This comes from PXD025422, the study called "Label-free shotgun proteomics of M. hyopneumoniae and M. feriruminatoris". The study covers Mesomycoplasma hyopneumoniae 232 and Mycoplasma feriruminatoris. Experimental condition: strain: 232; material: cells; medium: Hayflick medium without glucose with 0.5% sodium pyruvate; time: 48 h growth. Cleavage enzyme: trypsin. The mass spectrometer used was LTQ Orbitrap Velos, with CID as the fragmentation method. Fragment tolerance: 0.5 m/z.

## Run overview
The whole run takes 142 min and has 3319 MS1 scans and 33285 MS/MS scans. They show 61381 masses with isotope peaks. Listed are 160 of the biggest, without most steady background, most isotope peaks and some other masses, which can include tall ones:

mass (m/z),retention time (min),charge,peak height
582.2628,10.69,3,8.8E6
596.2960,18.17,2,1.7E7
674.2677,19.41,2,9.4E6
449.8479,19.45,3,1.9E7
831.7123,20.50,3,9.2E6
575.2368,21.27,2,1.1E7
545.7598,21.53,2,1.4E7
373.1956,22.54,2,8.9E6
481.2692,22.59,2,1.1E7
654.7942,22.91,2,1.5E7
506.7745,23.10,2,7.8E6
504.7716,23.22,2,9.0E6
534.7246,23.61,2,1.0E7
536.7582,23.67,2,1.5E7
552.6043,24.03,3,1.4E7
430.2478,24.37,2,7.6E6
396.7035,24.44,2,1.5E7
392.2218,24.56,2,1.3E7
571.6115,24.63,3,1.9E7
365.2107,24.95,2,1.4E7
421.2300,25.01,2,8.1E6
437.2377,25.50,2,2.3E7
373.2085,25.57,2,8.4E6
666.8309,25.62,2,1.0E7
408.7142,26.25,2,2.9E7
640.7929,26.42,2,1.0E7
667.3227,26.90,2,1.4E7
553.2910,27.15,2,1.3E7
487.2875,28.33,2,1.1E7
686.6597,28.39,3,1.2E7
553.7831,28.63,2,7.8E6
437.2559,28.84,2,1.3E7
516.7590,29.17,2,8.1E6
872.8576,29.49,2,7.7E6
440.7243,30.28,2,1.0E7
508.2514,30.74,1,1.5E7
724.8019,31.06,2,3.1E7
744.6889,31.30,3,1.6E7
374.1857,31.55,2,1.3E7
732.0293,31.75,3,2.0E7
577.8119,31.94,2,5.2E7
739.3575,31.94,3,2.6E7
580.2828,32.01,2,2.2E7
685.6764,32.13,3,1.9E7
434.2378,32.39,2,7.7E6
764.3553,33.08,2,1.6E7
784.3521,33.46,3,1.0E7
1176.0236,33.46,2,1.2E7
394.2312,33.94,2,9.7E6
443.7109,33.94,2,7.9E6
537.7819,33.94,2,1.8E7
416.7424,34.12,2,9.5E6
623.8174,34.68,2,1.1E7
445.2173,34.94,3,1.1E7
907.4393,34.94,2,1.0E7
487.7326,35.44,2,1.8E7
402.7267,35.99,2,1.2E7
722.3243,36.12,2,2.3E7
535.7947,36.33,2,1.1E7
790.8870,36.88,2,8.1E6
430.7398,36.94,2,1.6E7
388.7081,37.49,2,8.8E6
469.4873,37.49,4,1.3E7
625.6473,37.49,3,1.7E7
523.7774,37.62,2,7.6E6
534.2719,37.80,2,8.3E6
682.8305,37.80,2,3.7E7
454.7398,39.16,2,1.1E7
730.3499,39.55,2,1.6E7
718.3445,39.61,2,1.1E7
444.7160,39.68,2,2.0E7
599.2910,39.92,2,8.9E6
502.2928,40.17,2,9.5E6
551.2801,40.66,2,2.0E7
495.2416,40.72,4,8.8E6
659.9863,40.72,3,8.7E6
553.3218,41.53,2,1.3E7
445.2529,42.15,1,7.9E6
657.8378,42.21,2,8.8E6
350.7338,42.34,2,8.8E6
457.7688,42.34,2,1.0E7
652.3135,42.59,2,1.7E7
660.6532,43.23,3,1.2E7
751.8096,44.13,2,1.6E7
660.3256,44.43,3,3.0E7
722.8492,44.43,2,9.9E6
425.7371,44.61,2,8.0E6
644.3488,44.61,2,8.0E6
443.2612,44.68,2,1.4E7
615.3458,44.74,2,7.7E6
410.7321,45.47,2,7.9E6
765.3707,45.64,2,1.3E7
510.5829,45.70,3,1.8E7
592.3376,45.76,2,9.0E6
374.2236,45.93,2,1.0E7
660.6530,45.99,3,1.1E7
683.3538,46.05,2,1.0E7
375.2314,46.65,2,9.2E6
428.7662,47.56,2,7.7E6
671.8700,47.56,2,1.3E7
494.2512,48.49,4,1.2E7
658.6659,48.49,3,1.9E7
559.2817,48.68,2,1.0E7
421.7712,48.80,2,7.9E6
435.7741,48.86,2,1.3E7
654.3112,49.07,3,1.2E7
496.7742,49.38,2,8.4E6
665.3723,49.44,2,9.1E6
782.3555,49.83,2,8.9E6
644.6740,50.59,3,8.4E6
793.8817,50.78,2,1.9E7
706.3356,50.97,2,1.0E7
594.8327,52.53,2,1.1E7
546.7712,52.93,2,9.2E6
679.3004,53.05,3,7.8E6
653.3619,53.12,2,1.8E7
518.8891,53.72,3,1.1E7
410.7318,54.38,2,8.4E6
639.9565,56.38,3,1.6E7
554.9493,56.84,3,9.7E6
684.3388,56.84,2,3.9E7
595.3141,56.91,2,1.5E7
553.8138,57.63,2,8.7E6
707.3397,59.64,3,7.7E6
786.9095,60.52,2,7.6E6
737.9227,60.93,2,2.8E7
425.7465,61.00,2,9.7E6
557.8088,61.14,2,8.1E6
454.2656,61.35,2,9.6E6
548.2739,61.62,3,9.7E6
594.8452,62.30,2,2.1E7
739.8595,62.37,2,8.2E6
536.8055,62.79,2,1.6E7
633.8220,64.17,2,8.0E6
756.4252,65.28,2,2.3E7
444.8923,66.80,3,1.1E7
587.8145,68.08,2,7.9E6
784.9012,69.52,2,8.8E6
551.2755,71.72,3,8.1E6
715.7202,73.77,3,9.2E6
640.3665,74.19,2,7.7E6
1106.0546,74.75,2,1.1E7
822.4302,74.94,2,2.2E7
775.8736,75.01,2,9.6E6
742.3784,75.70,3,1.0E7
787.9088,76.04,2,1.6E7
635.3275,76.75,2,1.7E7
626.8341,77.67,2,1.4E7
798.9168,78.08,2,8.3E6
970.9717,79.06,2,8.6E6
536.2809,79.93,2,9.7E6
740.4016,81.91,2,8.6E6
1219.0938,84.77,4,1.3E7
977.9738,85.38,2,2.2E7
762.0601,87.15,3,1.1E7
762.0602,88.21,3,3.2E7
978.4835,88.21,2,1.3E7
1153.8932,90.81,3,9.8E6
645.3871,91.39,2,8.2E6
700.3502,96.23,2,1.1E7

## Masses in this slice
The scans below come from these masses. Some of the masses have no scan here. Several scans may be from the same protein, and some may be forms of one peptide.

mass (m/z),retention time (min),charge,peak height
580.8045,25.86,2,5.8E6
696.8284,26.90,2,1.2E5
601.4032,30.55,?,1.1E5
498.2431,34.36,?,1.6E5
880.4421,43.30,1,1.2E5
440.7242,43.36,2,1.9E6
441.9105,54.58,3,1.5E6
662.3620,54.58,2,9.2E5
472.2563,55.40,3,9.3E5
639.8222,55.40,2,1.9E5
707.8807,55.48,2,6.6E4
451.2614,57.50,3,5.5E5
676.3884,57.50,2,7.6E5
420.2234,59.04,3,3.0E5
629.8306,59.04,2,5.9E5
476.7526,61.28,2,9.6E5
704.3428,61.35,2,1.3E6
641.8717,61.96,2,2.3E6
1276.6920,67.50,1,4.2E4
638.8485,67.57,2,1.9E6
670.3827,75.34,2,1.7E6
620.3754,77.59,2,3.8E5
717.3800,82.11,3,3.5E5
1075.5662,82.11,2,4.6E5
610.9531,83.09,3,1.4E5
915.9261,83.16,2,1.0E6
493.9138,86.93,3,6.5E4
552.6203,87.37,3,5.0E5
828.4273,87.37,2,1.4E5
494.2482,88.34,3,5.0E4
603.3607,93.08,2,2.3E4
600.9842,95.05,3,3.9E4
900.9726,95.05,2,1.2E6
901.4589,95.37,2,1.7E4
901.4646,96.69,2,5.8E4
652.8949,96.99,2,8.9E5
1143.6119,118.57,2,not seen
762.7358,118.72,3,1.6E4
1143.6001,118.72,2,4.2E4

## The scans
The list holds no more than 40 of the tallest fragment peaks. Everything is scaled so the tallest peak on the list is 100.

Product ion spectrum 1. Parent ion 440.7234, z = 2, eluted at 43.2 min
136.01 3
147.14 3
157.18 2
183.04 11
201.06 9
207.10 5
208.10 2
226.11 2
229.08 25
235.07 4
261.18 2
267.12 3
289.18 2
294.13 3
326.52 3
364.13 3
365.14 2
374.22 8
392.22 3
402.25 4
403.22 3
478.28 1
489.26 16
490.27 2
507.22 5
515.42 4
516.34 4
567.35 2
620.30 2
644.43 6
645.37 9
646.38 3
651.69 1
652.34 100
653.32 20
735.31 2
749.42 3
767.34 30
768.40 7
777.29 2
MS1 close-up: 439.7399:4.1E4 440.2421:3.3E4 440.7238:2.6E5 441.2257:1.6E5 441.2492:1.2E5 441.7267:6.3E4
Top candidate: LDYDLNK, probability 0.99
Explained peaks: y_1 = 147.14; y_2 = 261.18; y_4 = 489.26; y_5 = 652.34; y_6 = 767.34; b_2 = 229.08; b_3 = 392.22; b_4 = 507.22; b_5 = 620.30; y_6-H2O = 749.42; a_2 = 201.06; a_3 = 364.13; immonium Y = 136.01; y_4 iso1 = 490.27; y_5 iso1 = 653.32; y_6 iso1 = 768.40

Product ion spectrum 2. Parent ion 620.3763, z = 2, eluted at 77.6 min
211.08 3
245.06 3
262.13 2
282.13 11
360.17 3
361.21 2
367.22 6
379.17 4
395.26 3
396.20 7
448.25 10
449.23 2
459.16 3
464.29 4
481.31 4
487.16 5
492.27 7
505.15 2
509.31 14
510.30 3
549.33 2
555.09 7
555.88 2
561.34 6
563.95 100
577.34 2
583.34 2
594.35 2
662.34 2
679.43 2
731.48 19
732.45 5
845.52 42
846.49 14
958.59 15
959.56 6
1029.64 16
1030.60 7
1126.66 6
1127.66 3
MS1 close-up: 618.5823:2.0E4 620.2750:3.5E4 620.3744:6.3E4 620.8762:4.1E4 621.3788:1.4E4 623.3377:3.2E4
Top candidate: IPAINIGLSVSR, probability 0.98
Explained peaks: y_2 = 262.13; y_3 = 361.21; y_4 = 448.25; y_5 = 561.34; y_7 = 731.48; y_8 = 845.52; y_9 = 958.59; y_10 = 1029.64; y_11 = 1126.66; y_11 2+ = 563.95; b_2 = 211.08; b_3 = 282.13; b_4 = 395.26; b_5 = 509.31; b_7 = 679.43; y_2-NH3 = 245.06; b_5-NH3 = 492.27; b_7-NH3 = 662.34; a_4 = 367.22; a_5 = 481.31; a_6 = 594.35; y_4 iso1 = 449.23; b_5 iso1 = 510.30; y_7 iso1 = 732.45; y_8 iso1 = 846.49; y_9 iso1 = 959.56; y_10 iso1 = 1030.60; y_11 iso1 = 1127.66

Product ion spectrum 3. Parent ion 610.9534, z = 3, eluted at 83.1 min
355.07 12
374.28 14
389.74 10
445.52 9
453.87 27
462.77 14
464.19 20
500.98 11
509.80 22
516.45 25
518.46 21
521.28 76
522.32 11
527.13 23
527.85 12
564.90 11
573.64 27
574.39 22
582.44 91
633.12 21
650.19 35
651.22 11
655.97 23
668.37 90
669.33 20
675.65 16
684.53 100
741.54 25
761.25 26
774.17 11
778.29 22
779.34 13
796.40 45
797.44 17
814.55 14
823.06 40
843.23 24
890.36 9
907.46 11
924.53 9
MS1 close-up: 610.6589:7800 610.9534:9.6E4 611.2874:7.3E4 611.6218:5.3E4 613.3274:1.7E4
Top candidate: GEYNWQEQQFFQVK, probability 0.99
Explained peaks: y_3 = 374.28; y_4 = 521.28; y_5 = 668.37; y_6 = 796.40; y_7 = 924.53; y_7 2+ = 462.77; y_10 2+ = 684.53; y_11 2+ = 741.54; y_12 2+ = 823.06; b_4 = 464.19; b_5 = 650.19; b_6 = 778.29; b_9 2+ = 582.44; b_10 2+ = 655.97; b_6-NH3 = 761.25; b_8 2+ or y_8-H2O 2+ = 518.46; y_7-NH3 or b_7 = 907.46; y_4 iso1 = 522.32; b_5 iso1 = 651.22; y_5 iso1 = 669.33; y_6 iso1 = 797.44

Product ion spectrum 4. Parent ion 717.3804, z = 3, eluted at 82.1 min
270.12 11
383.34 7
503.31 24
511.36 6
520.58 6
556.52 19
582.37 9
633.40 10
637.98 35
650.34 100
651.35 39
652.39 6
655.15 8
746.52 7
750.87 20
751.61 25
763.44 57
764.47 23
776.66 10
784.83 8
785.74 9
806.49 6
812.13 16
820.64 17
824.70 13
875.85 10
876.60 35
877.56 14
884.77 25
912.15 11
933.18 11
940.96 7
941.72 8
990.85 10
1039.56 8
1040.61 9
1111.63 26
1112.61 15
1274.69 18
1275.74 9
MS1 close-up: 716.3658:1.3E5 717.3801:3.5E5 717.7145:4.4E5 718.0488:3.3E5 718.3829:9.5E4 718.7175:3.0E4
Top candidate: AVVIQASQDQAYLLFNNQK, probability 0.99
Explained peaks: y_4 = 503.31; y_5 = 650.34; y_6 = 763.44; y_7 = 876.60; y_8 = 1039.56; y_13 2+ = 784.83; y_14 2+ = 820.64; y_15 2+ = 884.77; y_16 2+ = 940.96; y_17 2+ = 990.85; b_3 = 270.12; b_4 = 383.34; b_5 = 511.36; b_6 = 582.37; b_10 = 1040.61; b_11 = 1111.63; b_11 2+ = 556.52; b_12 = 1274.69; b_12 2+ = 637.98; b_14 2+ = 750.87; b_15 2+ = 824.70; y_5-NH3 = 633.40; y_6-NH3 = 746.52; y_5 iso1 = 651.35; y_6 iso1 = 764.47; y_7 iso1 = 877.56; b_11 iso1 = 1112.61; b_12 iso1 = 1275.74

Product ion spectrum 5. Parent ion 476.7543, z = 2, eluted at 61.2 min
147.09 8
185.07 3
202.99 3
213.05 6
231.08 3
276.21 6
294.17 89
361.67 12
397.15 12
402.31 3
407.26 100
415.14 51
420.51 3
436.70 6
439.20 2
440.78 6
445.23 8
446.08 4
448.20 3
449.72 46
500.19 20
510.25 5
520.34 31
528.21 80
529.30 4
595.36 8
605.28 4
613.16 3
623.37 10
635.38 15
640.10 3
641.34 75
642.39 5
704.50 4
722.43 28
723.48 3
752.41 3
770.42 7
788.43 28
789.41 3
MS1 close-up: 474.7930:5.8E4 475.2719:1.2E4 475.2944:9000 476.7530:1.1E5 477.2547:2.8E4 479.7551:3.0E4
Top candidate: ETSDLLFK, probability 0.98
Explained peaks: y_1 = 147.09; y_2 = 294.17; y_3 = 407.26; y_4 = 520.34; y_5 = 635.38; y_6 = 722.43; y_6 2+ = 361.67; b_2 = 231.08; y_2-H2O = 276.21; y_6-H2O = 704.50; b_2-H2O = 213.05; b_4-H2O = 415.14; b_5-H2O = 528.21; b_6-H2O = 641.34; b_7-H2O = 788.43; b_5-H2O iso1 = 529.30; b_6-H2O iso1 = 642.39; y_6 iso1 = 723.48; b_7-H2O iso1 = 789.41

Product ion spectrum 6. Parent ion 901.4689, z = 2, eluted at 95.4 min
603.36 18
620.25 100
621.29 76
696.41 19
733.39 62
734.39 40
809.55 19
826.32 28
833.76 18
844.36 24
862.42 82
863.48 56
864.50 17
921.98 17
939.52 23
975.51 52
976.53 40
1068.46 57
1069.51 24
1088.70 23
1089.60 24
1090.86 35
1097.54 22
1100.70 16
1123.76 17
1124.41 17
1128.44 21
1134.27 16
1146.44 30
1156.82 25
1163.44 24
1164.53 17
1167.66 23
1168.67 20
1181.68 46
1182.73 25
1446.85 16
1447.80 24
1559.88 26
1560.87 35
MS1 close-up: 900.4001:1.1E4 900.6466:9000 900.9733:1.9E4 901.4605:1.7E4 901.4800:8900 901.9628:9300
Top candidate: IQINDELIELPN[Deamidated]FDK, probability 0.50 or IQINDELIELPNFDK with an M+1 precursor, probability 0.45
The extra dalton could be deamidation or an isotope peak.
Explained peaks (top candidate): y_7 = 863.48; y_8 = 976.53; y_9 = 1089.60; y_12 = 1447.80; y_13 = 1560.87; b_7 = 826.32; b_8 = 939.52; b_9 = 1068.46; b_10 = 1181.68; y_5-H2O = 603.36; b_6-NH3 = 696.41; y_7 iso1 = 864.50; b_9 iso1 = 1069.51; b_10 iso1 = 1182.73

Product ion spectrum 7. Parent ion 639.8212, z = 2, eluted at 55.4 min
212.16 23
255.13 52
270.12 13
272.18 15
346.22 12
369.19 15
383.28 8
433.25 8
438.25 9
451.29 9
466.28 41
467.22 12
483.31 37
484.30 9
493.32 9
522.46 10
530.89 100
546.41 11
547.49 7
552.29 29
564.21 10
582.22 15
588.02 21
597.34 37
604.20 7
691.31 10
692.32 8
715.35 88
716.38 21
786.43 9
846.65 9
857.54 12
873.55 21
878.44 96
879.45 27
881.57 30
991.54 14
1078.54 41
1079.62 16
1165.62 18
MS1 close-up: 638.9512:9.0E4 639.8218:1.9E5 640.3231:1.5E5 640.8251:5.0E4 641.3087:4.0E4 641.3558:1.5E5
Top candidate: ISSLYYNYQK, probability 0.99
Explained peaks: y_3 = 438.25; y_4 = 552.29; y_5 = 715.35; y_6 = 878.44; y_7 = 991.54; y_8 = 1078.54; y_9 = 1165.62; b_5 = 564.21; y_8-H2O 2+ = 530.89; b_3-H2O = 270.12; b_4-H2O = 383.28; b_5-H2O = 546.41; y_5 iso1 = 716.38; y_6 iso1 = 879.45; y_8 iso1 = 1079.62

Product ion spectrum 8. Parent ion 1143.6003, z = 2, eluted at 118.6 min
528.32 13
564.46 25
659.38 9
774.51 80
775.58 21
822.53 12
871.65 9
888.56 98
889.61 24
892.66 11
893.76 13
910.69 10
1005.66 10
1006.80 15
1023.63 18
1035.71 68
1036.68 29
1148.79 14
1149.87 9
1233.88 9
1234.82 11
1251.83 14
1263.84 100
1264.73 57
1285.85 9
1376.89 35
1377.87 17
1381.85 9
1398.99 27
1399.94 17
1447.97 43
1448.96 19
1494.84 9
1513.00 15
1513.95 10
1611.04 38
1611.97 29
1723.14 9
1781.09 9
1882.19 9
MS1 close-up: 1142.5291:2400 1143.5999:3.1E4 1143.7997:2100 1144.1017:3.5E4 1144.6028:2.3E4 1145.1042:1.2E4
Top candidate: QIYTGIYAIDLFNPIGFGQR, probability 0.99
Explained peaks: y_5 = 564.46; y_7 = 774.51; y_8 = 888.56; y_9 = 1035.71; y_10 = 1148.79; y_11 = 1263.84; y_12 = 1376.89; y_13 = 1447.97; y_14 = 1611.04; y_16 = 1781.09; y_17 = 1882.19; b_8 = 910.69; b_9 = 1023.63; b_11 = 1251.83; b_12 = 1398.99; b_13 = 1513.00; b_15 = 1723.14; y_8-NH3 = 871.65; b_7-NH3 = 822.53; b_8-H2O = 892.66; b_9-H2O = 1005.66; b_9-NH3 = 1006.80; b_11-H2O = 1233.88; b_11-NH3 = 1234.82; b_12-NH3 = 1381.85; b_13-H2O = 1494.84; b_6-NH3 or y_6-H2O = 659.38; y_7 iso1 = 775.58; y_8 iso1 = 889.61; y_9 iso1 = 1036.68; y_10 iso1 = 1149.87; y_11 iso1 = 1264.73; y_12 iso1 = 1377.87; b_12 iso1 = 1399.94; y_13 iso1 = 1448.96; b_13 iso1 = 1513.95; y_14 iso1 = 1611.97

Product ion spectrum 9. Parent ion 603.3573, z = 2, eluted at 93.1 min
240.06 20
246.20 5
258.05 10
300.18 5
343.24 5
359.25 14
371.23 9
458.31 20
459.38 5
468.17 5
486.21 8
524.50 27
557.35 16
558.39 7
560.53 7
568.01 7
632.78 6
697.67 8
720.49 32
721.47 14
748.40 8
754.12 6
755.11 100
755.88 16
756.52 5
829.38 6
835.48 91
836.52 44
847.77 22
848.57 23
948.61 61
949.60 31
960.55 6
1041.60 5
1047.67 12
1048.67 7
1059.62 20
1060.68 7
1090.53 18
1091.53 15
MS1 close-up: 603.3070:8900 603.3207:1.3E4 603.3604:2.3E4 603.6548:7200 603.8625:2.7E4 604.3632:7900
Top candidate: ASVLDYVVLVK, probability 0.99
Explained peaks: y_2 = 246.20; y_3 = 359.25; y_4 = 458.31; y_5 = 557.35; y_6 = 720.49; y_7 = 835.48; y_8 = 948.61; y_9 = 1047.67; y_9 2+ = 524.50; y_10 2+ = 568.01; b_3 = 258.05; b_4 = 371.23; b_5 = 486.21; b_7 = 748.40; b_9 = 960.55; b_10 = 1059.62; b_3-H2O = 240.06; b_5-H2O = 468.17; b_8-H2O = 829.38; b_10-H2O = 1041.60; a_4 = 343.24; y_4 iso1 = 459.38; y_5 iso1 = 558.39; y_6 iso1 = 721.47; y_7 iso1 = 836.52; y_8 iso1 = 949.60; y_9 iso1 = 1048.67; b_10 iso1 = 1060.68

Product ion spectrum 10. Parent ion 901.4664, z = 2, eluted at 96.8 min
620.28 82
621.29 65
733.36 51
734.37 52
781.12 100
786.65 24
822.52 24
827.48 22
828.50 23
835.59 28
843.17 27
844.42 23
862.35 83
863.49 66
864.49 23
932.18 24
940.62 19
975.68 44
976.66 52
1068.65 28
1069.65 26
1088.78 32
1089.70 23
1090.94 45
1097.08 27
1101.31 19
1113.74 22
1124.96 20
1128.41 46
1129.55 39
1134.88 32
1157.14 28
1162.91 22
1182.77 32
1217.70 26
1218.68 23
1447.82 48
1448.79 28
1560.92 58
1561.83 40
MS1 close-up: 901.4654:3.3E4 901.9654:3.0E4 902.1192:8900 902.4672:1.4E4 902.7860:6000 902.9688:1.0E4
Top candidate: IQIN[Deamidated]DELIELPNFDK, probability 0.90
Explained peaks: y_5 = 620.28; y_6 = 733.36; y_7 = 862.35; y_8 = 975.68; y_9 = 1088.78; y_10 = 1217.70; y_12 = 1447.82; y_13 = 1560.92; y_13 2+ = 781.12; b_7 = 827.48; b_8 = 940.62; b_10 = 1182.77; y_9 iso1 = 1089.70; y_10 iso1 = 1218.68; y_12 iso1 = 1448.79; y_13 iso1 = 1561.83

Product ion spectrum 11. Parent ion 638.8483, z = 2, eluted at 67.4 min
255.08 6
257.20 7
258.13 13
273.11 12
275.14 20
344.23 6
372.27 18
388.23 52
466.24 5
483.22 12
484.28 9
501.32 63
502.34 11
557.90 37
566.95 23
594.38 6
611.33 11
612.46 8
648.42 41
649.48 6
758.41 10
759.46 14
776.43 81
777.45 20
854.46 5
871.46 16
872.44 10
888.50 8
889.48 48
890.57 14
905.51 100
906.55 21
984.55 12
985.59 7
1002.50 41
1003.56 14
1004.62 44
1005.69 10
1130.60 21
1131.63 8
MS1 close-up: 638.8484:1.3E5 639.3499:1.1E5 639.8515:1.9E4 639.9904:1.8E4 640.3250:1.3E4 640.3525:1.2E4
Top candidate: GSQVEQFLIQK, probability 0.99
Explained peaks: y_2 = 275.14; y_3 = 388.23; y_4 = 501.32; y_5 = 648.42; y_6 = 776.43; y_7 = 905.51; y_8 = 1004.62; y_9 2+ = 566.95; b_3 = 273.11; b_4 = 372.27; b_8 = 889.48; b_9 = 1002.50; b_10 = 1130.60; y_2-H2O = 257.20; y_2-NH3 = 258.13; y_6-NH3 = 759.46; y_7-NH3 = 888.50; y_9-H2O 2+ = 557.90; b_3-H2O = 255.08; b_5-H2O = 483.22; b_6-H2O = 611.33; b_7-H2O = 758.41; b_8-H2O = 871.46; b_9-H2O = 984.55; a_4 = 344.23; y_4 iso1 = 502.34; y_5 iso1 = 649.48; y_6 iso1 = 777.45; b_8 iso1 = 890.57; y_7 iso1 = 906.55; b_9 iso1 = 1003.56; y_8 iso1 = 1005.69; b_10 iso1 = 1131.63

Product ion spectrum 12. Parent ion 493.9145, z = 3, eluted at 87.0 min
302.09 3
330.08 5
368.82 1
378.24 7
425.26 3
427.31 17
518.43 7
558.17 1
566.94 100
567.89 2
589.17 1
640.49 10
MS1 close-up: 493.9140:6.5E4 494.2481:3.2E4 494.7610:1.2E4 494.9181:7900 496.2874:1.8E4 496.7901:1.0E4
Top candidate: EAFPADIFFAHSK, probability 0.99
Explained peaks: y_9 2+ = 518.43; y_10 2+ = 566.94; y_10 3+ = 378.24; y_11 2+ = 640.49; b_3-H2O = 330.08; y_11 3+ or b_4-H2O = 427.31

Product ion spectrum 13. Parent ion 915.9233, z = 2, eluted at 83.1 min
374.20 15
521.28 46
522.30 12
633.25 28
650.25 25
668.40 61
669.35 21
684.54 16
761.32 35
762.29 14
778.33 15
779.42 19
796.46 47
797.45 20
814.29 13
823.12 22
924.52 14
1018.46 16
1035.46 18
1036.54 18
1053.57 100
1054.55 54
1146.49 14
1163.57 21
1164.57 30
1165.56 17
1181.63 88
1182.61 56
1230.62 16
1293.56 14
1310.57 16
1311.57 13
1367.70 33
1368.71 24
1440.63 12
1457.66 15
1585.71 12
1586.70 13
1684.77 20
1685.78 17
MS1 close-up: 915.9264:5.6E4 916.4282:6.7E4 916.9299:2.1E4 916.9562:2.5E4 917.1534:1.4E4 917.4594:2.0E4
The same neutral mass as scan 3, in a different charge state and at about the same time. Recurring here: scan 3's b_6, y_3, y_4, y_5, y_6, y_7, y_10 2+ and y_12 2+.
Top candidate: GEYNWQEQQFFQVK, probability 0.99
Explained peaks: y_3 = 374.20; y_4 = 521.28; y_5 = 668.40; y_6 = 796.46; y_7 = 924.52; y_8 = 1053.57; y_9 = 1181.63; y_10 = 1367.70; y_10 2+ = 684.54; y_12 2+ = 823.12; b_5 = 650.25; b_6 = 778.33; b_8 = 1035.46; b_10 = 1310.57; b_11 = 1457.66; b_12 = 1585.71; b_13 = 1684.77; y_6-NH3 = 779.42; y_9-NH3 = 1164.57; b_5-NH3 = 633.25; b_6-NH3 = 761.32; b_8-NH3 = 1018.46; b_9-NH3 = 1146.49; b_10-NH3 = 1293.56; b_11-NH3 = 1440.63; b_9 or y_9-H2O = 1163.57; y_4 iso1 = 522.30; y_5 iso1 = 669.35; b_6-NH3 iso1 = 762.29; y_6 iso1 = 797.45; y_8 iso1 = 1054.55; y_9-NH3 iso1 = 1165.56; y_9 iso1 = 1182.61; b_10 iso1 = 1311.57; y_10 iso1 = 1368.71; b_12 iso1 = 1586.70; b_13 iso1 = 1685.78

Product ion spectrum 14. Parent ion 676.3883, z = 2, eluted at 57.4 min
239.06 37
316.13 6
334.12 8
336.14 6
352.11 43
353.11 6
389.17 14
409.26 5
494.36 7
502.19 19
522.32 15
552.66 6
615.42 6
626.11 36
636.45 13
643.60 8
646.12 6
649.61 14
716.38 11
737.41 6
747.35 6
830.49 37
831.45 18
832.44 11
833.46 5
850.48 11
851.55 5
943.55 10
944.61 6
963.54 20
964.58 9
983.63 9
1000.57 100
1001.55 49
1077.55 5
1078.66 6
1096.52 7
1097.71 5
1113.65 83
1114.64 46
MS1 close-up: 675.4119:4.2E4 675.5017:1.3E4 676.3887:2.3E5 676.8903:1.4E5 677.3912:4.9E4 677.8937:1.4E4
Top candidate: THIGINTIINQK, probability 0.99
Explained peaks: y_3 = 389.17; y_4 = 502.19; y_5 = 615.42; y_6 = 716.38; y_7 = 830.49; y_8 = 943.55; y_9 = 1000.57; y_10 = 1113.65; y_11 2+ = 626.11; b_2 = 239.06; b_3 = 352.11; b_4 = 409.26; b_5 = 522.32; b_6 = 636.45; b_7 = 737.41; b_8 = 850.48; b_9 = 963.54; b_10 = 1077.55; y_9-NH3 = 983.63; b_3-H2O = 334.12; a_5 = 494.36; b_3 iso1 = 353.11; y_7 iso1 = 831.45; b_8 iso1 = 851.55; y_8 iso1 = 944.61; b_9 iso1 = 964.58; y_9 iso1 = 1001.55; y_10 iso1 = 1114.64

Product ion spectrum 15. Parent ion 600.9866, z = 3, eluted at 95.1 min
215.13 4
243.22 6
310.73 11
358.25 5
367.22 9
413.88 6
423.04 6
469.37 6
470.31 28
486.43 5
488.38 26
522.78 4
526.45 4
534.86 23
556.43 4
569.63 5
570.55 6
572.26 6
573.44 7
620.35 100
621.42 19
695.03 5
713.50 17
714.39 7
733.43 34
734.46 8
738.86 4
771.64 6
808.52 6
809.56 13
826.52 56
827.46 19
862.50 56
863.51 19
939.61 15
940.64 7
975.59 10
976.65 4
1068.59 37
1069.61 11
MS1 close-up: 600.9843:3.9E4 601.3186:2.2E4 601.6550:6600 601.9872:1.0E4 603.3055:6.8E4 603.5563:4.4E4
Relative to scan 10, this peptide measures about 0.98 Da lighter. Shared peaks include that scan's y_5, y_6, y_7 and y_8.
Top candidate: IQINDELIELPNFDK, probability 0.99
Explained peaks: y_5 = 620.35; y_5 2+ = 310.73; y_6 = 733.43; y_6 2+ = 367.22; y_7 = 862.50; y_8 = 975.59; y_8 2+ = 488.38; b_4 = 469.37; b_6 = 713.50; b_7 = 826.52; b_7 2+ = 413.88; b_8 = 939.61; b_8 2+ = 470.31; b_9 = 1068.59; b_9 2+ = 534.86; y_13-H2O 2+ = 771.64; b_7-H2O = 808.52; a_5 = 556.43; y_5 iso1 = 621.42; b_6 iso1 = 714.39; y_6 iso1 = 734.46; b_7 iso1 = 827.46; y_7 iso1 = 863.51; b_8 iso1 = 940.64; y_8 iso1 = 976.65; b_9 iso1 = 1069.61

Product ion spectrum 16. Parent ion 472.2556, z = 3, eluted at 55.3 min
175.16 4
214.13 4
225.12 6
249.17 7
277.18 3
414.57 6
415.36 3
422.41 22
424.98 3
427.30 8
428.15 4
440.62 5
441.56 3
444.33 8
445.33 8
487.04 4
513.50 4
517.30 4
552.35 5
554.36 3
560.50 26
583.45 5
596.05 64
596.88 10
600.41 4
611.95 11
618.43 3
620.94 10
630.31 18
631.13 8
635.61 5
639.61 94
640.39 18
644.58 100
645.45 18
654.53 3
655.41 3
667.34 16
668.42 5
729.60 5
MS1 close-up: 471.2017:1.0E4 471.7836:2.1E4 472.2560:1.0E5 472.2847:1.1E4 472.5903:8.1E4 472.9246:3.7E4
Top candidate: HSAFETAAGVLRR, probability 0.99
Explained peaks: y_1 = 175.16; y_3 = 444.33; y_5 = 600.41; y_8 2+ = 422.41; y_9 2+ = 487.04; y_10 2+ = 560.50; y_11 2+ = 596.05; y_12 2+ = 639.61; b_2 = 225.12; b_12 2+ = 620.94; y_12-H2O 2+ = 630.31; b_12-H2O 2+ = 611.95

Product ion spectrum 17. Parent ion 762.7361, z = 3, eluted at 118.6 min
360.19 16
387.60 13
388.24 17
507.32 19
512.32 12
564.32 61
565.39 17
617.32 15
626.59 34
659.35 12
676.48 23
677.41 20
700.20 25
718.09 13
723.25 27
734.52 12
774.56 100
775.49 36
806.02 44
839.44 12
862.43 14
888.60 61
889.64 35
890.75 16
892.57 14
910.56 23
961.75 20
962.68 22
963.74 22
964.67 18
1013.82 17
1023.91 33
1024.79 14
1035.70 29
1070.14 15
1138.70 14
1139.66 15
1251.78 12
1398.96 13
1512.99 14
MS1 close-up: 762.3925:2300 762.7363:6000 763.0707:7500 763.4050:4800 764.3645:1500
The same neutral mass as scan 8, at another charge and at about the same time. Recurring here: scan 8's b_8, b_11, b_12, b_13, y_5, y_7, y_8 and y_9.
Top candidate: QIYTGIYAIDLFNPIGFGQR, probability 0.99
Explained peaks: y_3 = 360.19; y_4 = 507.32; y_5 = 564.32; y_7 = 774.56; y_8 = 888.60; y_9 = 1035.70; b_6 = 676.48; b_7 = 839.44; b_8 = 910.56; b_10 = 1138.70; b_11 = 1251.78; b_11 2+ = 626.59; b_12 = 1398.96; b_12 2+ = 700.20; b_13 = 1512.99; b_8-H2O = 892.57; b_6-NH3 or y_6-H2O = 659.35; y_15 2+ or b_15 2+ = 862.43; y_5 iso1 = 565.39; y_7 iso1 = 775.49; y_8 iso1 = 889.64

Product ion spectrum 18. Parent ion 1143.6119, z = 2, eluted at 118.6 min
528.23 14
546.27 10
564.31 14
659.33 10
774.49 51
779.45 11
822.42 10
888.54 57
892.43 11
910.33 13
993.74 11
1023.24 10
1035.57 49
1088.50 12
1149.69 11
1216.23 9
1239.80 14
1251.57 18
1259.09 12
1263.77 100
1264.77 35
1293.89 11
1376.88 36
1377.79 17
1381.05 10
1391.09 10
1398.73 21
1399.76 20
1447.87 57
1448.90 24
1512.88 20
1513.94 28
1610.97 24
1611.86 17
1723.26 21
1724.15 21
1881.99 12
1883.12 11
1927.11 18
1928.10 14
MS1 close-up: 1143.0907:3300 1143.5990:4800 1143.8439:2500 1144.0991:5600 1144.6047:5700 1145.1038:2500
The same neutral mass as scan 17, at another charge and at about the same time. Shared peaks include that scan's b_8, b_11, b_12, b_13, y_5, y_7, y_8 and y_9.
Top candidate: QIYTGIYAIDLFNPIGFGQR, probability 0.90
Explained peaks: y_5 = 564.31; y_7 = 774.49; y_8 = 888.54; y_9 = 1035.57; y_11 = 1263.77; y_12 = 1376.88; y_13 = 1447.87; y_14 = 1610.97; y_17 = 1881.99; y_18 2+ = 1023.24; b_8 = 910.33; b_11 = 1251.57; b_12 = 1398.73; b_13 = 1512.88; b_17 = 1927.11; b_6-NH3 = 659.33; b_7-NH3 = 822.42; b_8-H2O = 892.43; b_5-NH3 or y_5-H2O = 546.27; y_11 iso1 = 1264.77; y_12 iso1 = 1377.79; b_12 iso1 = 1399.76; y_13 iso1 = 1448.90; y_14 iso1 = 1611.86; y_17 iso1 = 1883.12; b_17 iso1 = 1928.10

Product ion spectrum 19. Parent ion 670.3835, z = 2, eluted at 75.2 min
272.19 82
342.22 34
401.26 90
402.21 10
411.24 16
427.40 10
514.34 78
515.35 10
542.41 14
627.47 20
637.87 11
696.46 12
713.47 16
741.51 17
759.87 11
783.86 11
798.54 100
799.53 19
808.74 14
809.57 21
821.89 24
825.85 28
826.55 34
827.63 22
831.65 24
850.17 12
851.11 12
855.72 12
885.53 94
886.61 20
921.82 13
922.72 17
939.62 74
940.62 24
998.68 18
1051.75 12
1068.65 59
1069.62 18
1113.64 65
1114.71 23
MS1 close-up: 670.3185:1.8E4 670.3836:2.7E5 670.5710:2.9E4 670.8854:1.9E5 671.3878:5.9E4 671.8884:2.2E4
Top candidate: IIDLSGNIIEPR, probability 0.99
Explained peaks: y_2 = 272.19; y_3 = 401.26; y_4 = 514.34; y_5 = 627.47; y_6 = 741.51; y_7 = 798.54; y_8 = 885.53; y_9 = 998.68; y_10 = 1113.64; b_3 = 342.22; b_5 = 542.41; b_7 = 713.47; b_8 = 826.55; b_9 = 939.62; b_10 = 1068.65; b_7-NH3 = 696.46; b_8-NH3 = 809.57; a_4 = 427.40; y_3 iso1 = 402.21; y_4 iso1 = 515.35; y_7 iso1 = 799.53; b_8 iso1 = 827.63; y_8 iso1 = 886.61; b_9 iso1 = 940.62; b_10 iso1 = 1069.62; y_10 iso1 = 1114.71

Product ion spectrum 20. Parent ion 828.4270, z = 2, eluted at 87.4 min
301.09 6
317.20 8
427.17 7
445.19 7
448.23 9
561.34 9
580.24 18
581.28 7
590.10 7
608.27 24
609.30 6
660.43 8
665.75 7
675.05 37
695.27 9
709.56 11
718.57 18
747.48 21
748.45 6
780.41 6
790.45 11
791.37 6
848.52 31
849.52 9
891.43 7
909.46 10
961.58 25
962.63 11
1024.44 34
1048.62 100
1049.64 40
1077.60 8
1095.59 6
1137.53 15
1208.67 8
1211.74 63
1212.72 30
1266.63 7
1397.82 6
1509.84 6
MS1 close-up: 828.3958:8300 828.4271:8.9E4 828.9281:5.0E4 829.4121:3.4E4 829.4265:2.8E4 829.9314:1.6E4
Top candidate: GYSHYSLTSVLMGIK, probability 0.99
Explained peaks: y_3 = 317.20; y_4 = 448.23; y_5 = 561.34; y_6 = 660.43; y_7 = 747.48; y_8 = 848.52; y_9 = 961.58; y_10 = 1048.62; y_11 = 1211.74; y_12 2+ = 675.05; y_13 2+ = 718.57; b_4 = 445.19; b_5 = 608.27; b_6 = 695.27; b_8 = 909.46; b_10 = 1095.59; b_11 = 1208.67; b_14 = 1509.84; y_13-H2O 2+ = 709.56; b_4-H2O = 427.17; b_7-H2O = 790.45; b_8-H2O = 891.43; b_10-H2O = 1077.60; a_5 = 580.24; a_7 = 780.41; b_5 iso1 = 609.30; y_7 iso1 = 748.45; b_7-H2O iso1 = 791.37; y_8 iso1 = 849.52; y_9 iso1 = 962.63; y_10 iso1 = 1049.64; y_11 iso1 = 1212.72

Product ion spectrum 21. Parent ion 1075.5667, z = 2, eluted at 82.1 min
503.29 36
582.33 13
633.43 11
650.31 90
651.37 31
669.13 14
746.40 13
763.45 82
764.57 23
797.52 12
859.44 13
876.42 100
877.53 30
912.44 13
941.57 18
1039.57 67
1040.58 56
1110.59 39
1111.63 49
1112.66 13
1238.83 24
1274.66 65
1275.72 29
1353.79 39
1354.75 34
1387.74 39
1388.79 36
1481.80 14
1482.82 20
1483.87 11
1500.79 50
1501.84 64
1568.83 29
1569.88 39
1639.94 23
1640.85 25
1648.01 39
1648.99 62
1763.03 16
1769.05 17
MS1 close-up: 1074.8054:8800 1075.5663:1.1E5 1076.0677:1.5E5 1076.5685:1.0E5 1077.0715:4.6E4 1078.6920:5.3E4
The same neutral mass as scan 4, in a different charge state and at about the same time. Recurring here: that scan's b_6, b_11, b_12, y_4, y_5, y_6, y_7 and y_8.
Top candidate: AVVIQASQDQAYLLFNNQK, probability 0.99
Explained peaks: y_4 = 503.29; y_5 = 650.31; y_6 = 763.45; y_7 = 876.42; y_8 = 1039.57; y_9 = 1110.59; y_10 = 1238.83; y_11 = 1353.79; y_12 = 1481.80; y_13 = 1568.83; y_14 = 1639.94; b_6 = 582.33; b_8 = 797.52; b_9 = 912.44; b_11 = 1111.63; b_12 = 1274.66; b_13 = 1387.74; b_14 = 1500.79; b_15 = 1648.01; y_6-NH3 = 746.40; y_7-NH3 = 859.44; b_14-H2O = 1482.82; y_5 iso1 = 651.37; y_6 iso1 = 764.57; y_7 iso1 = 877.53; b_11 iso1 = 1112.66; b_12 iso1 = 1275.72; y_11 iso1 = 1354.75; b_13 iso1 = 1388.79; b_14-H2O iso1 = 1483.87; y_14 iso1 = 1640.85

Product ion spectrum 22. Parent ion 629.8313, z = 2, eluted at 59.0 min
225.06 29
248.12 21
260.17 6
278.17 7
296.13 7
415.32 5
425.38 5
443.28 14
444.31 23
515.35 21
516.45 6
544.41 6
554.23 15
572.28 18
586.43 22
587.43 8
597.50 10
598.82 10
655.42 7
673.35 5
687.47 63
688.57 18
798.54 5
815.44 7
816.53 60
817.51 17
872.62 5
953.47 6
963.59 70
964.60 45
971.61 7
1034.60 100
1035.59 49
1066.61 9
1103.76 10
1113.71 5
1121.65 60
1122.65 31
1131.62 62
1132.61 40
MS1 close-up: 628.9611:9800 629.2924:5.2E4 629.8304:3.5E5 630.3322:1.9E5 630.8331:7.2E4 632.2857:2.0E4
Top candidate: HSAFETAAGVLR, probability 0.99
Explained peaks: y_4 = 444.31; y_5 = 515.35; y_6 = 586.43; y_7 = 687.47; y_8 = 816.53; y_9 = 963.59; y_10 = 1034.60; y_11 = 1121.65; b_2 = 225.06; b_3 = 296.13; b_4 = 443.28; b_5 = 572.28; b_6 = 673.35; b_8 = 815.44; b_9 = 872.62; b_10 = 971.61; y_8-H2O = 798.54; b_3-H2O = 278.17; b_4-H2O = 425.38; b_5-H2O = 554.23; b_6-H2O = 655.42; b_10-H2O = 953.47; b_11-H2O = 1066.61; a_4 = 415.32; a_5 = 544.41; y_5 iso1 = 516.45; y_6 iso1 = 587.43; y_7 iso1 = 688.57; y_8 iso1 = 817.51; y_9 iso1 = 964.60; y_10 iso1 = 1035.59; y_11 iso1 = 1122.65

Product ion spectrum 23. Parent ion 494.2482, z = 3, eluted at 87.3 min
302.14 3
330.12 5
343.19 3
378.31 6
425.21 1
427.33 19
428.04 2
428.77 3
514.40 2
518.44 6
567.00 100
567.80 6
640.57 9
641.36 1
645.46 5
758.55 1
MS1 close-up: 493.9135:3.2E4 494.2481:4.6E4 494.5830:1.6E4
Top candidate: EAFPADIFFAHSK with an M+1 precursor, probability 0.90
Explained peaks: y_9 2+ = 518.44; y_10 2+ = 567.00; y_10 3+ = 378.31; y_11 2+ = 640.57; b_3-H2O = 330.12; y_11 3+ or b_4-H2O = 427.33

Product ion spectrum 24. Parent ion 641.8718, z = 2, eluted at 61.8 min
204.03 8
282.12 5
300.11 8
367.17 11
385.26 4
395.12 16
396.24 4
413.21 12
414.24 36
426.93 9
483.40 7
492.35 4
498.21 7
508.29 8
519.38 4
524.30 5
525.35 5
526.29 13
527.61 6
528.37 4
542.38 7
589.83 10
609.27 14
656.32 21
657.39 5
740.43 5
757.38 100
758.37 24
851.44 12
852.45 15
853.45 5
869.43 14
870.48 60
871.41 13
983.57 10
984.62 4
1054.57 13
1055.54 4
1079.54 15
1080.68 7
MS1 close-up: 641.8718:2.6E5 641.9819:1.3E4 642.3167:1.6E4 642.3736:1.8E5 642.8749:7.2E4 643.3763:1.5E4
Top candidate: EVALLTNQPIGK, probability 0.99
Explained peaks: y_2 = 204.03; y_4 = 414.24; y_5 = 542.38; y_6 = 656.32; y_7 = 757.38; y_8 = 870.48; y_9 = 983.57; y_9 2+ = 492.35; y_10 = 1054.57; b_4 = 413.21; b_5 = 526.29; b_8 = 869.43; b_10 = 1079.54; y_5-H2O = 524.30; y_7-NH3 = 740.43; y_8-H2O 2+ = 426.93; y_9-H2O 2+ = 483.40; b_3-H2O = 282.12; b_4-H2O = 395.12; b_5-H2O = 508.29; b_6-H2O = 609.27; b_8-H2O = 851.44; a_4 = 385.26; a_5 = 498.21; b_8-NH3 or y_8-H2O = 852.45; y_6 iso1 = 657.39; y_7 iso1 = 758.37; y_8 iso1 = 871.41; y_9 iso1 = 984.62; y_10 iso1 = 1055.54; b_10 iso1 = 1080.68

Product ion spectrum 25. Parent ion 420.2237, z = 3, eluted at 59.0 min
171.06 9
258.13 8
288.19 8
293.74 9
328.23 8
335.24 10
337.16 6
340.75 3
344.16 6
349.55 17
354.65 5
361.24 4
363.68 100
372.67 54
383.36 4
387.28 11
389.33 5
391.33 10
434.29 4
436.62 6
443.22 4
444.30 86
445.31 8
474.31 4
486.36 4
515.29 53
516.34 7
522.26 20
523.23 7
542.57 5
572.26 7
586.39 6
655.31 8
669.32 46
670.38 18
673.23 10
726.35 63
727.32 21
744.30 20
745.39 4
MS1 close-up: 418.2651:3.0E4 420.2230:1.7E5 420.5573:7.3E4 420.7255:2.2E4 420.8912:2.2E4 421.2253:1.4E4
The same neutral mass as scan 22, at another charge and at about the same time. Recurring here: scan 22's b_4, b_5, b_6, y_4, y_5 and y_6.
Top candidate: HSAFETAAGVLR, probability 0.99
Explained peaks: y_2 = 288.19; y_3 = 387.28; y_4 = 444.30; y_5 = 515.29; y_5 2+ = 258.13; y_6 = 586.39; y_6 2+ = 293.74; y_7 2+ = 344.16; b_4 = 443.22; b_5 = 572.26; b_6 = 673.23; b_6 2+ = 337.16; b_7 = 744.30; b_7 2+ = 372.67; b_9 2+ = 436.62; b_10 2+ = 486.36; y_7-H2O 2+ = 335.24; b_6-H2O = 655.31; b_6-H2O 2+ = 328.23; b_7-H2O = 726.35; b_7-H2O 2+ = 363.68; y_4 iso1 = 445.31; y_5 iso1 = 516.34; b_7-H2O iso1 = 727.32; b_7 iso1 = 745.39

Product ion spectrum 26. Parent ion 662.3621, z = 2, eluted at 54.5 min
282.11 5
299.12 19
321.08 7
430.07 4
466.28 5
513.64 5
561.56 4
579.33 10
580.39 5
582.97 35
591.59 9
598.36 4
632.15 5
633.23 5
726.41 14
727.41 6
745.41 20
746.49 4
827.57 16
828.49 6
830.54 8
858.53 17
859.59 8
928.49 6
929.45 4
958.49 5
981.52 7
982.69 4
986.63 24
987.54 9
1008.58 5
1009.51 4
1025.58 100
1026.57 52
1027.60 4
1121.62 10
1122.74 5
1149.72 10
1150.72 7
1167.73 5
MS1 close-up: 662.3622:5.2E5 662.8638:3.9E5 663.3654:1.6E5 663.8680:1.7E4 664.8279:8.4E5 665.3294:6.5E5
Top candidate: AARPTTFLQYR, probability 0.99
Explained peaks: y_3 = 466.28; y_4 = 579.33; y_5 = 726.41; y_6 = 827.57; y_7 = 928.49; y_8 = 1025.58; y_9 2+ = 591.59; b_3 = 299.12; b_6 = 598.36; b_7 = 745.41; b_8 = 858.53; b_9 = 986.63; b_10 = 1149.72; y_2-NH3 = 321.08; y_8-NH3 = 1008.58; b_3-NH3 = 282.11; a_8 = 830.54; a_9 = 958.49; a_10 = 1121.62; b_7 iso1 = 746.49; y_6 iso1 = 828.49; b_8 iso1 = 859.59; y_7 iso1 = 929.45; b_9 iso1 = 987.54; y_8-NH3 iso1 = 1009.51; y_8 iso1 = 1026.57; b_10 iso1 = 1150.72

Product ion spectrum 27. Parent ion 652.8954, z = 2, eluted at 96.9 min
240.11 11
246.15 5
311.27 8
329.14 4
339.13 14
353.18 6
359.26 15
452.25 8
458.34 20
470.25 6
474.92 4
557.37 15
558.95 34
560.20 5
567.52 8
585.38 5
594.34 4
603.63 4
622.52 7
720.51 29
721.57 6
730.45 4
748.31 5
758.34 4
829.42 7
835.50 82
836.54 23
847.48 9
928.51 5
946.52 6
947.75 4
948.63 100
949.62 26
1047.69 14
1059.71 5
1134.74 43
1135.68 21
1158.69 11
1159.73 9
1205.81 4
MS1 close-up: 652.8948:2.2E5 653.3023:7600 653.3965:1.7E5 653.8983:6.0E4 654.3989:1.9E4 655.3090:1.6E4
Compared with scan 9, the neutral mass is about 99.08 Da heavier. Shared peaks include that scan's y_2, y_3, y_4, y_5, y_6, y_7, y_8 and y_9. Shifted by that mass: scan 9's b_4 to 470.25 (b_5 here), b_5 to 585.38 (b_6 here), b_7 to 847.48 (b_8 here), b_9 to 1059.71 (b_10 here), b_10 to 1158.69 (b_11 here).
Top candidate: VASVLDYVVLVK, probability 0.99
Explained peaks: y_2 = 246.15; y_3 = 359.26; y_4 = 458.34; y_5 = 557.37; y_6 = 720.51; y_7 = 835.50; y_8 = 948.63; y_8 2+ = 474.92; y_9 = 1047.69; y_10 = 1134.74; y_11 = 1205.81; y_11 2+ = 603.63; b_5 = 470.25; b_6 = 585.38; b_7 = 748.31; b_8 = 847.48; b_9 = 946.52; b_10 = 1059.71; b_11 = 1158.69; y_10-H2O 2+ = 558.95; y_11-H2O 2+ = 594.34; b_3-H2O = 240.11; b_4-H2O = 339.13; b_5-H2O = 452.25; b_7-H2O = 730.45; b_8-H2O = 829.42; b_9-H2O = 928.51; a_4 = 329.14; y_6 iso1 = 721.57; y_7 iso1 = 836.54; y_8 iso1 = 949.62; y_10 iso1 = 1135.68; b_11 iso1 = 1159.73

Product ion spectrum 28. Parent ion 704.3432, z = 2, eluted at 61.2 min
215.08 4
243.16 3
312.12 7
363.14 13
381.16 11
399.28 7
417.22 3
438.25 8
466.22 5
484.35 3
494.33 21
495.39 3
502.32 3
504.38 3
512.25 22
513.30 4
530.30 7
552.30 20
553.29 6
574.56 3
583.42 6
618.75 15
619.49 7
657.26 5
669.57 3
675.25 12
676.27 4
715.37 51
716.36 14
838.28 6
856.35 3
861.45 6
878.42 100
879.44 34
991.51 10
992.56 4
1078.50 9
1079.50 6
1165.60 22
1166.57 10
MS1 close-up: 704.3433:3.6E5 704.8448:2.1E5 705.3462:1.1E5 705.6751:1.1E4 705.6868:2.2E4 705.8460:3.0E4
Against scan 7, this peptide measures about 129.04 Da heavier. The peaks in common include scan 7's y_3, y_4, y_5, y_6, y_7, y_8 and y_9.
Top candidate: EISSLYYNYQK, probability 0.99
Explained peaks: y_3 = 438.25; y_4 = 552.30; y_5 = 715.37; y_6 = 878.42; y_7 = 991.51; y_8 = 1078.50; y_9 = 1165.60; y_9 2+ = 583.42; b_2 = 243.16; b_4 = 417.22; b_5 = 530.30; b_7 = 856.35; y_6-NH3 = 861.45; b_3-H2O = 312.12; b_4-H2O = 399.28; b_5-H2O = 512.25; b_6-H2O = 675.25; b_7-H2O = 838.28; a_2 = 215.08; a_5 = 502.32; y_4 iso1 = 553.29; b_6-H2O iso1 = 676.27; y_5 iso1 = 716.36; y_6 iso1 = 879.44; y_7 iso1 = 992.56; y_8 iso1 = 1079.50; y_9 iso1 = 1166.57

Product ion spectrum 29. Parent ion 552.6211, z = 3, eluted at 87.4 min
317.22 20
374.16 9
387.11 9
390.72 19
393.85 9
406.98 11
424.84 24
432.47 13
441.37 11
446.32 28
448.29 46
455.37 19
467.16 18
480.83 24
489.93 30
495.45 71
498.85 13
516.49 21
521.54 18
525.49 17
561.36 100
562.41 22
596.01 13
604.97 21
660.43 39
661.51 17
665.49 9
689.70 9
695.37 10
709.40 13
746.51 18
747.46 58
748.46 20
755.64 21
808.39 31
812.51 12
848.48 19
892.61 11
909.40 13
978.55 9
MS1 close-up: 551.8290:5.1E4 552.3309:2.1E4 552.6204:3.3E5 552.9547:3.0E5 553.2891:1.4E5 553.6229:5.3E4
Same neutral mass as scan 20, at another charge and at about the same time. Recurring here: scan 20's b_6, b_8, y_3, y_4, y_5, y_6, y_7 and y_8.
Top candidate: GYSHYSLTSVLMGIK, probability 0.99
Explained peaks: y_3 = 317.22; y_4 = 448.29; y_5 = 561.36; y_6 = 660.43; y_7 = 747.46; y_7 2+ = 374.16; y_8 = 848.48; y_8 2+ = 424.84; b_6 = 695.37; b_7 = 808.39; b_8 = 909.40; b_8 2+ = 455.37; b_9 2+ = 498.85; b_11 2+ = 604.97; b_14 2+ = 755.64; b_8-H2O 2+ = 446.32; b_9-H2O 2+ = 489.93; b_11-H2O 2+ = 596.01; b_14-H2O 2+ = 746.51; y_5 iso1 = 562.41; y_6 iso1 = 661.51; y_7 iso1 = 748.46

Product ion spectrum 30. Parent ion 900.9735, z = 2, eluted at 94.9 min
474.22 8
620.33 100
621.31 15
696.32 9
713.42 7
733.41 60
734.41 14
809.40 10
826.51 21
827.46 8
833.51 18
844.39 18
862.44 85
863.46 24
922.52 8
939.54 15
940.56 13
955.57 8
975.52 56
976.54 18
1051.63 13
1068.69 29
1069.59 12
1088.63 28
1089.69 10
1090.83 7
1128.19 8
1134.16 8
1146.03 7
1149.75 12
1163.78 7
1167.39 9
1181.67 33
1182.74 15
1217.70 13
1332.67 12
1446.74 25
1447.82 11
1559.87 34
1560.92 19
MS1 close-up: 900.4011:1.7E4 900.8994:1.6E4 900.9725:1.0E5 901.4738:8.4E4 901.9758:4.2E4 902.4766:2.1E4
Same neutral mass as scan 15, at another charge and at about the same time. The peaks in common include scan 15's b_6, b_7, b_8, b_9, y_5, y_6, y_7 and y_8.
Top candidate: IQINDELIELPNFDK, probability 0.99
Explained peaks: y_5 = 620.33; y_6 = 733.41; y_7 = 862.44; y_8 = 975.52; y_9 = 1088.63; y_10 = 1217.70; y_11 = 1332.67; y_12 = 1446.74; y_13 = 1559.87; b_6 = 713.42; b_7 = 826.51; b_8 = 939.54; b_9 = 1068.69; b_10 = 1181.67; b_6-NH3 = 696.32; b_7-NH3 = 809.40; b_8-NH3 = 922.52; b_9-NH3 = 1051.63; b_10-H2O = 1163.78; y_14 2+ or y_7-H2O = 844.39; y_5 iso1 = 621.31; y_6 iso1 = 734.41; b_7 iso1 = 827.46; y_7 iso1 = 863.46; y_8 iso1 = 976.54; b_9 iso1 = 1069.59; y_9 iso1 = 1089.69; b_10 iso1 = 1182.74; y_12 iso1 = 1447.82; y_13 iso1 = 1560.92

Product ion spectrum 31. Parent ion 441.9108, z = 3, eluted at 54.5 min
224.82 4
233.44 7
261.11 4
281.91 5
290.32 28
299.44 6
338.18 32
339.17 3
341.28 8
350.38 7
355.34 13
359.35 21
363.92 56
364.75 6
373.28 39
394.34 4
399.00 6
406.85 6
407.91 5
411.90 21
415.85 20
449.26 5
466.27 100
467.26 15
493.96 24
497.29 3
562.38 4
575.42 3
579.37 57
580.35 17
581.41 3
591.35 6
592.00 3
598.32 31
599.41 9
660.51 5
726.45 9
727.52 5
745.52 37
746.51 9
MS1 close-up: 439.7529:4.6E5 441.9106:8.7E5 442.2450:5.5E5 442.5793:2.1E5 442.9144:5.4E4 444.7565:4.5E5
The same neutral mass as scan 26, at another charge and at about the same time. Shared peaks include that scan's b_6, b_7, y_3, y_4, y_5 and y_9 2+.
Top candidate: AARPTTFLQYR, probability 0.99
Explained peaks: y_2 = 338.18; y_3 = 466.27; y_4 = 579.37; y_4 2+ = 290.32; y_5 = 726.45; y_5 2+ = 363.92; y_9 2+ = 591.35; b_5 = 497.29; b_6 = 598.32; b_7 = 745.52; b_7 2+ = 373.28; b_9 2+ = 493.96; b_10 2+ = 575.42; y_3-NH3 = 449.26; y_4-NH3 = 562.38; y_3 iso1 = 467.26; y_4 iso1 = 580.35; b_6 iso1 = 599.41; b_7 iso1 = 746.51

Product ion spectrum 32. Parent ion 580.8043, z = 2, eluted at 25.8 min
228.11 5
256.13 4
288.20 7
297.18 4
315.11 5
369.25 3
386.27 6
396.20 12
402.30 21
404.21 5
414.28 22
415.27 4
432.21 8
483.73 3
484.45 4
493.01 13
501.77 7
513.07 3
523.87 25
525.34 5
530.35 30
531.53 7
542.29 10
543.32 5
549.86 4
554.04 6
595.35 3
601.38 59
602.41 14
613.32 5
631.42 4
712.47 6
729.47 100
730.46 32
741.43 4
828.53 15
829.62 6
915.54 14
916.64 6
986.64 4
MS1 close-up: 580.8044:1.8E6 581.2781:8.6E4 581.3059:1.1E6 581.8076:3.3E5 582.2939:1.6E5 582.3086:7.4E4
Top candidate: TGSSVQAQNIR, probability 0.99
Explained peaks: y_2 = 288.20; y_3 = 402.30; y_4 = 530.35; y_5 = 601.38; y_6 = 729.47; y_7 = 828.53; y_8 = 915.54; y_9 2+ = 501.77; b_5 = 432.21; b_7 = 631.42; b_10 = 986.64; y_6-NH3 = 712.47; y_9-H2O 2+ = 493.01; b_3-H2O = 228.11; b_4-H2O = 315.11; b_5-H2O = 414.28; b_6-H2O = 542.29; b_7-H2O = 613.32; b_8-H2O = 741.43; a_5 = 404.21; b_5-H2O iso1 = 415.27; y_4 iso1 = 531.53; y_5 iso1 = 602.41; y_6 iso1 = 730.46; y_7 iso1 = 829.62; y_8 iso1 = 916.64

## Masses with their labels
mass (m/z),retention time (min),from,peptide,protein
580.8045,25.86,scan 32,TGSSVQAQNIR,ATP F0F1 synthase subunit alpha (A0ABD4SWP4)
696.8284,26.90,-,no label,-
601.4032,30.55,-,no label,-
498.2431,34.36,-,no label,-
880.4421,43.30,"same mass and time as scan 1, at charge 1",LDYDLNK,ATP F0F1 synthase subunit alpha (A0ABD4SWP4)
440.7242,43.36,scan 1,LDYDLNK,ATP F0F1 synthase subunit alpha (A0ABD4SWP4)
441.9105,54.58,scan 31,AARPTTFLQYR,ATP F0F1 synthase subunit alpha (A0ABD4SWP4)
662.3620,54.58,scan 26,AARPTTFLQYR,ATP F0F1 synthase subunit alpha (A0ABD4SWP4)
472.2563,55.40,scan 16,HSAFETAAGVLRR,ATP F0F1 synthase subunit alpha (A0ABD4SWP4)
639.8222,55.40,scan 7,ISSLYYNYQK,ATP F0F1 synthase subunit alpha (A0ABD4SWP4)
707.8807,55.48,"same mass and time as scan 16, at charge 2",HSAFETAAGVLRR,ATP F0F1 synthase subunit alpha (A0ABD4SWP4)
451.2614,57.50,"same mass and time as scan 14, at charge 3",THIGINTIINQK,ATP F0F1 synthase subunit alpha (A0ABD4SWP4)
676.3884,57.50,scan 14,THIGINTIINQK,ATP F0F1 synthase subunit alpha (A0ABD4SWP4)
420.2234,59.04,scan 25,HSAFETAAGVLR,ATP F0F1 synthase subunit alpha (A0ABD4SWP4)
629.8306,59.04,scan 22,HSAFETAAGVLR,ATP F0F1 synthase subunit alpha (A0ABD4SWP4)
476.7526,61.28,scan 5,ETSDLLFK,ATP F0F1 synthase subunit alpha (A0ABD4SWP4)
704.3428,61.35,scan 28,EISSLYYNYQK,ATP F0F1 synthase subunit alpha (A0ABD4SWP4)
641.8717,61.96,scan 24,EVALLTNQPIGK,ATP F0F1 synthase subunit alpha (A0ABD4SWP4)
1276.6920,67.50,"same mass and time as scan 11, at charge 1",GSQVEQFLIQK,ATP F0F1 synthase subunit alpha (A0ABD4SWP4)
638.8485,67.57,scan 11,GSQVEQFLIQK,ATP F0F1 synthase subunit alpha (A0ABD4SWP4)
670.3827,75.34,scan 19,IIDLSGNIIEPR,ATP F0F1 synthase subunit alpha (A0ABD4SWP4)
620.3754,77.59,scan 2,IPAINIGLSVSR,ATP F0F1 synthase subunit alpha (A0ABD4SWP4)
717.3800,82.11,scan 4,AVVIQASQDQAYLLFNNQK,ATP F0F1 synthase subunit alpha (A0ABD4SWP4)
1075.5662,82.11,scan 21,AVVIQASQDQAYLLFNNQK,ATP F0F1 synthase subunit alpha (A0ABD4SWP4)
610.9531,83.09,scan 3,GEYNWQEQQFFQVK,ATP F0F1 synthase subunit alpha (A0ABD4SWP4)
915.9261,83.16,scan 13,GEYNWQEQQFFQVK,ATP F0F1 synthase subunit alpha (A0ABD4SWP4)
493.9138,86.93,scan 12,EAFPADIFFAHSK,ATP F0F1 synthase subunit alpha (A0ABD4SWP4)
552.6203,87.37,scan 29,GYSHYSLTSVLMGIK,ATP F0F1 synthase subunit alpha (A0ABD4SWP4)
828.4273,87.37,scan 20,GYSHYSLTSVLMGIK,ATP F0F1 synthase subunit alpha (A0ABD4SWP4)
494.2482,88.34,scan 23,EAFPADIFFAHSK with an M+1 precursor,ATP F0F1 synthase subunit alpha (A0ABD4SWP4)
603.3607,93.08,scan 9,ASVLDYVVLVK,ATP F0F1 synthase subunit alpha (A0ABD4SWP4)
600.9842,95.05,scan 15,IQINDELIELPNFDK,ATP F0F1 synthase subunit alpha (A0ABD4SWP4)
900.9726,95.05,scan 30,IQINDELIELPNFDK,ATP F0F1 synthase subunit alpha (A0ABD4SWP4)
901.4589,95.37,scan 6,IQINDELIELPN[Deamidated]FDK (uncertain),ATP F0F1 synthase subunit alpha (A0ABD4SWP4)
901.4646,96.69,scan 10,IQIN[Deamidated]DELIELPNFDK,ATP F0F1 synthase subunit alpha (A0ABD4SWP4)
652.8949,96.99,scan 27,VASVLDYVVLVK,ATP F0F1 synthase subunit alpha (A0ABD4SWP4)
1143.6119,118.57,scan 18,QIYTGIYAIDLFNPIGFGQR,ATP F0F1 synthase subunit alpha (A0ABD4SWP4)
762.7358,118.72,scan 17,QIYTGIYAIDLFNPIGFGQR,ATP F0F1 synthase subunit alpha (A0ABD4SWP4)
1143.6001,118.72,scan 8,QIYTGIYAIDLFNPIGFGQR,ATP F0F1 synthase subunit alpha (A0ABD4SWP4)

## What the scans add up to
- Scans 1, 2, 3, 4, 5, 6, 7, 8, 9, 10, 11, 12, 13, 14, 15, 16, 17, 18, 19, 20, 21, 22, 23, 24, 25, 26, 27, 28, 29, 30, 31 and 32: 21 peptides of ATP F0F1 synthase subunit alpha (FEF30_02985, A0ABD4SWP4, Mesomycoplasma hyopneumoniae). These scans cover residues 5-30, 37-55, 58-72, 83-118, 124-143, 155-166, 250-274, 329-351, 356-366 and 376-416 of its 512 residues.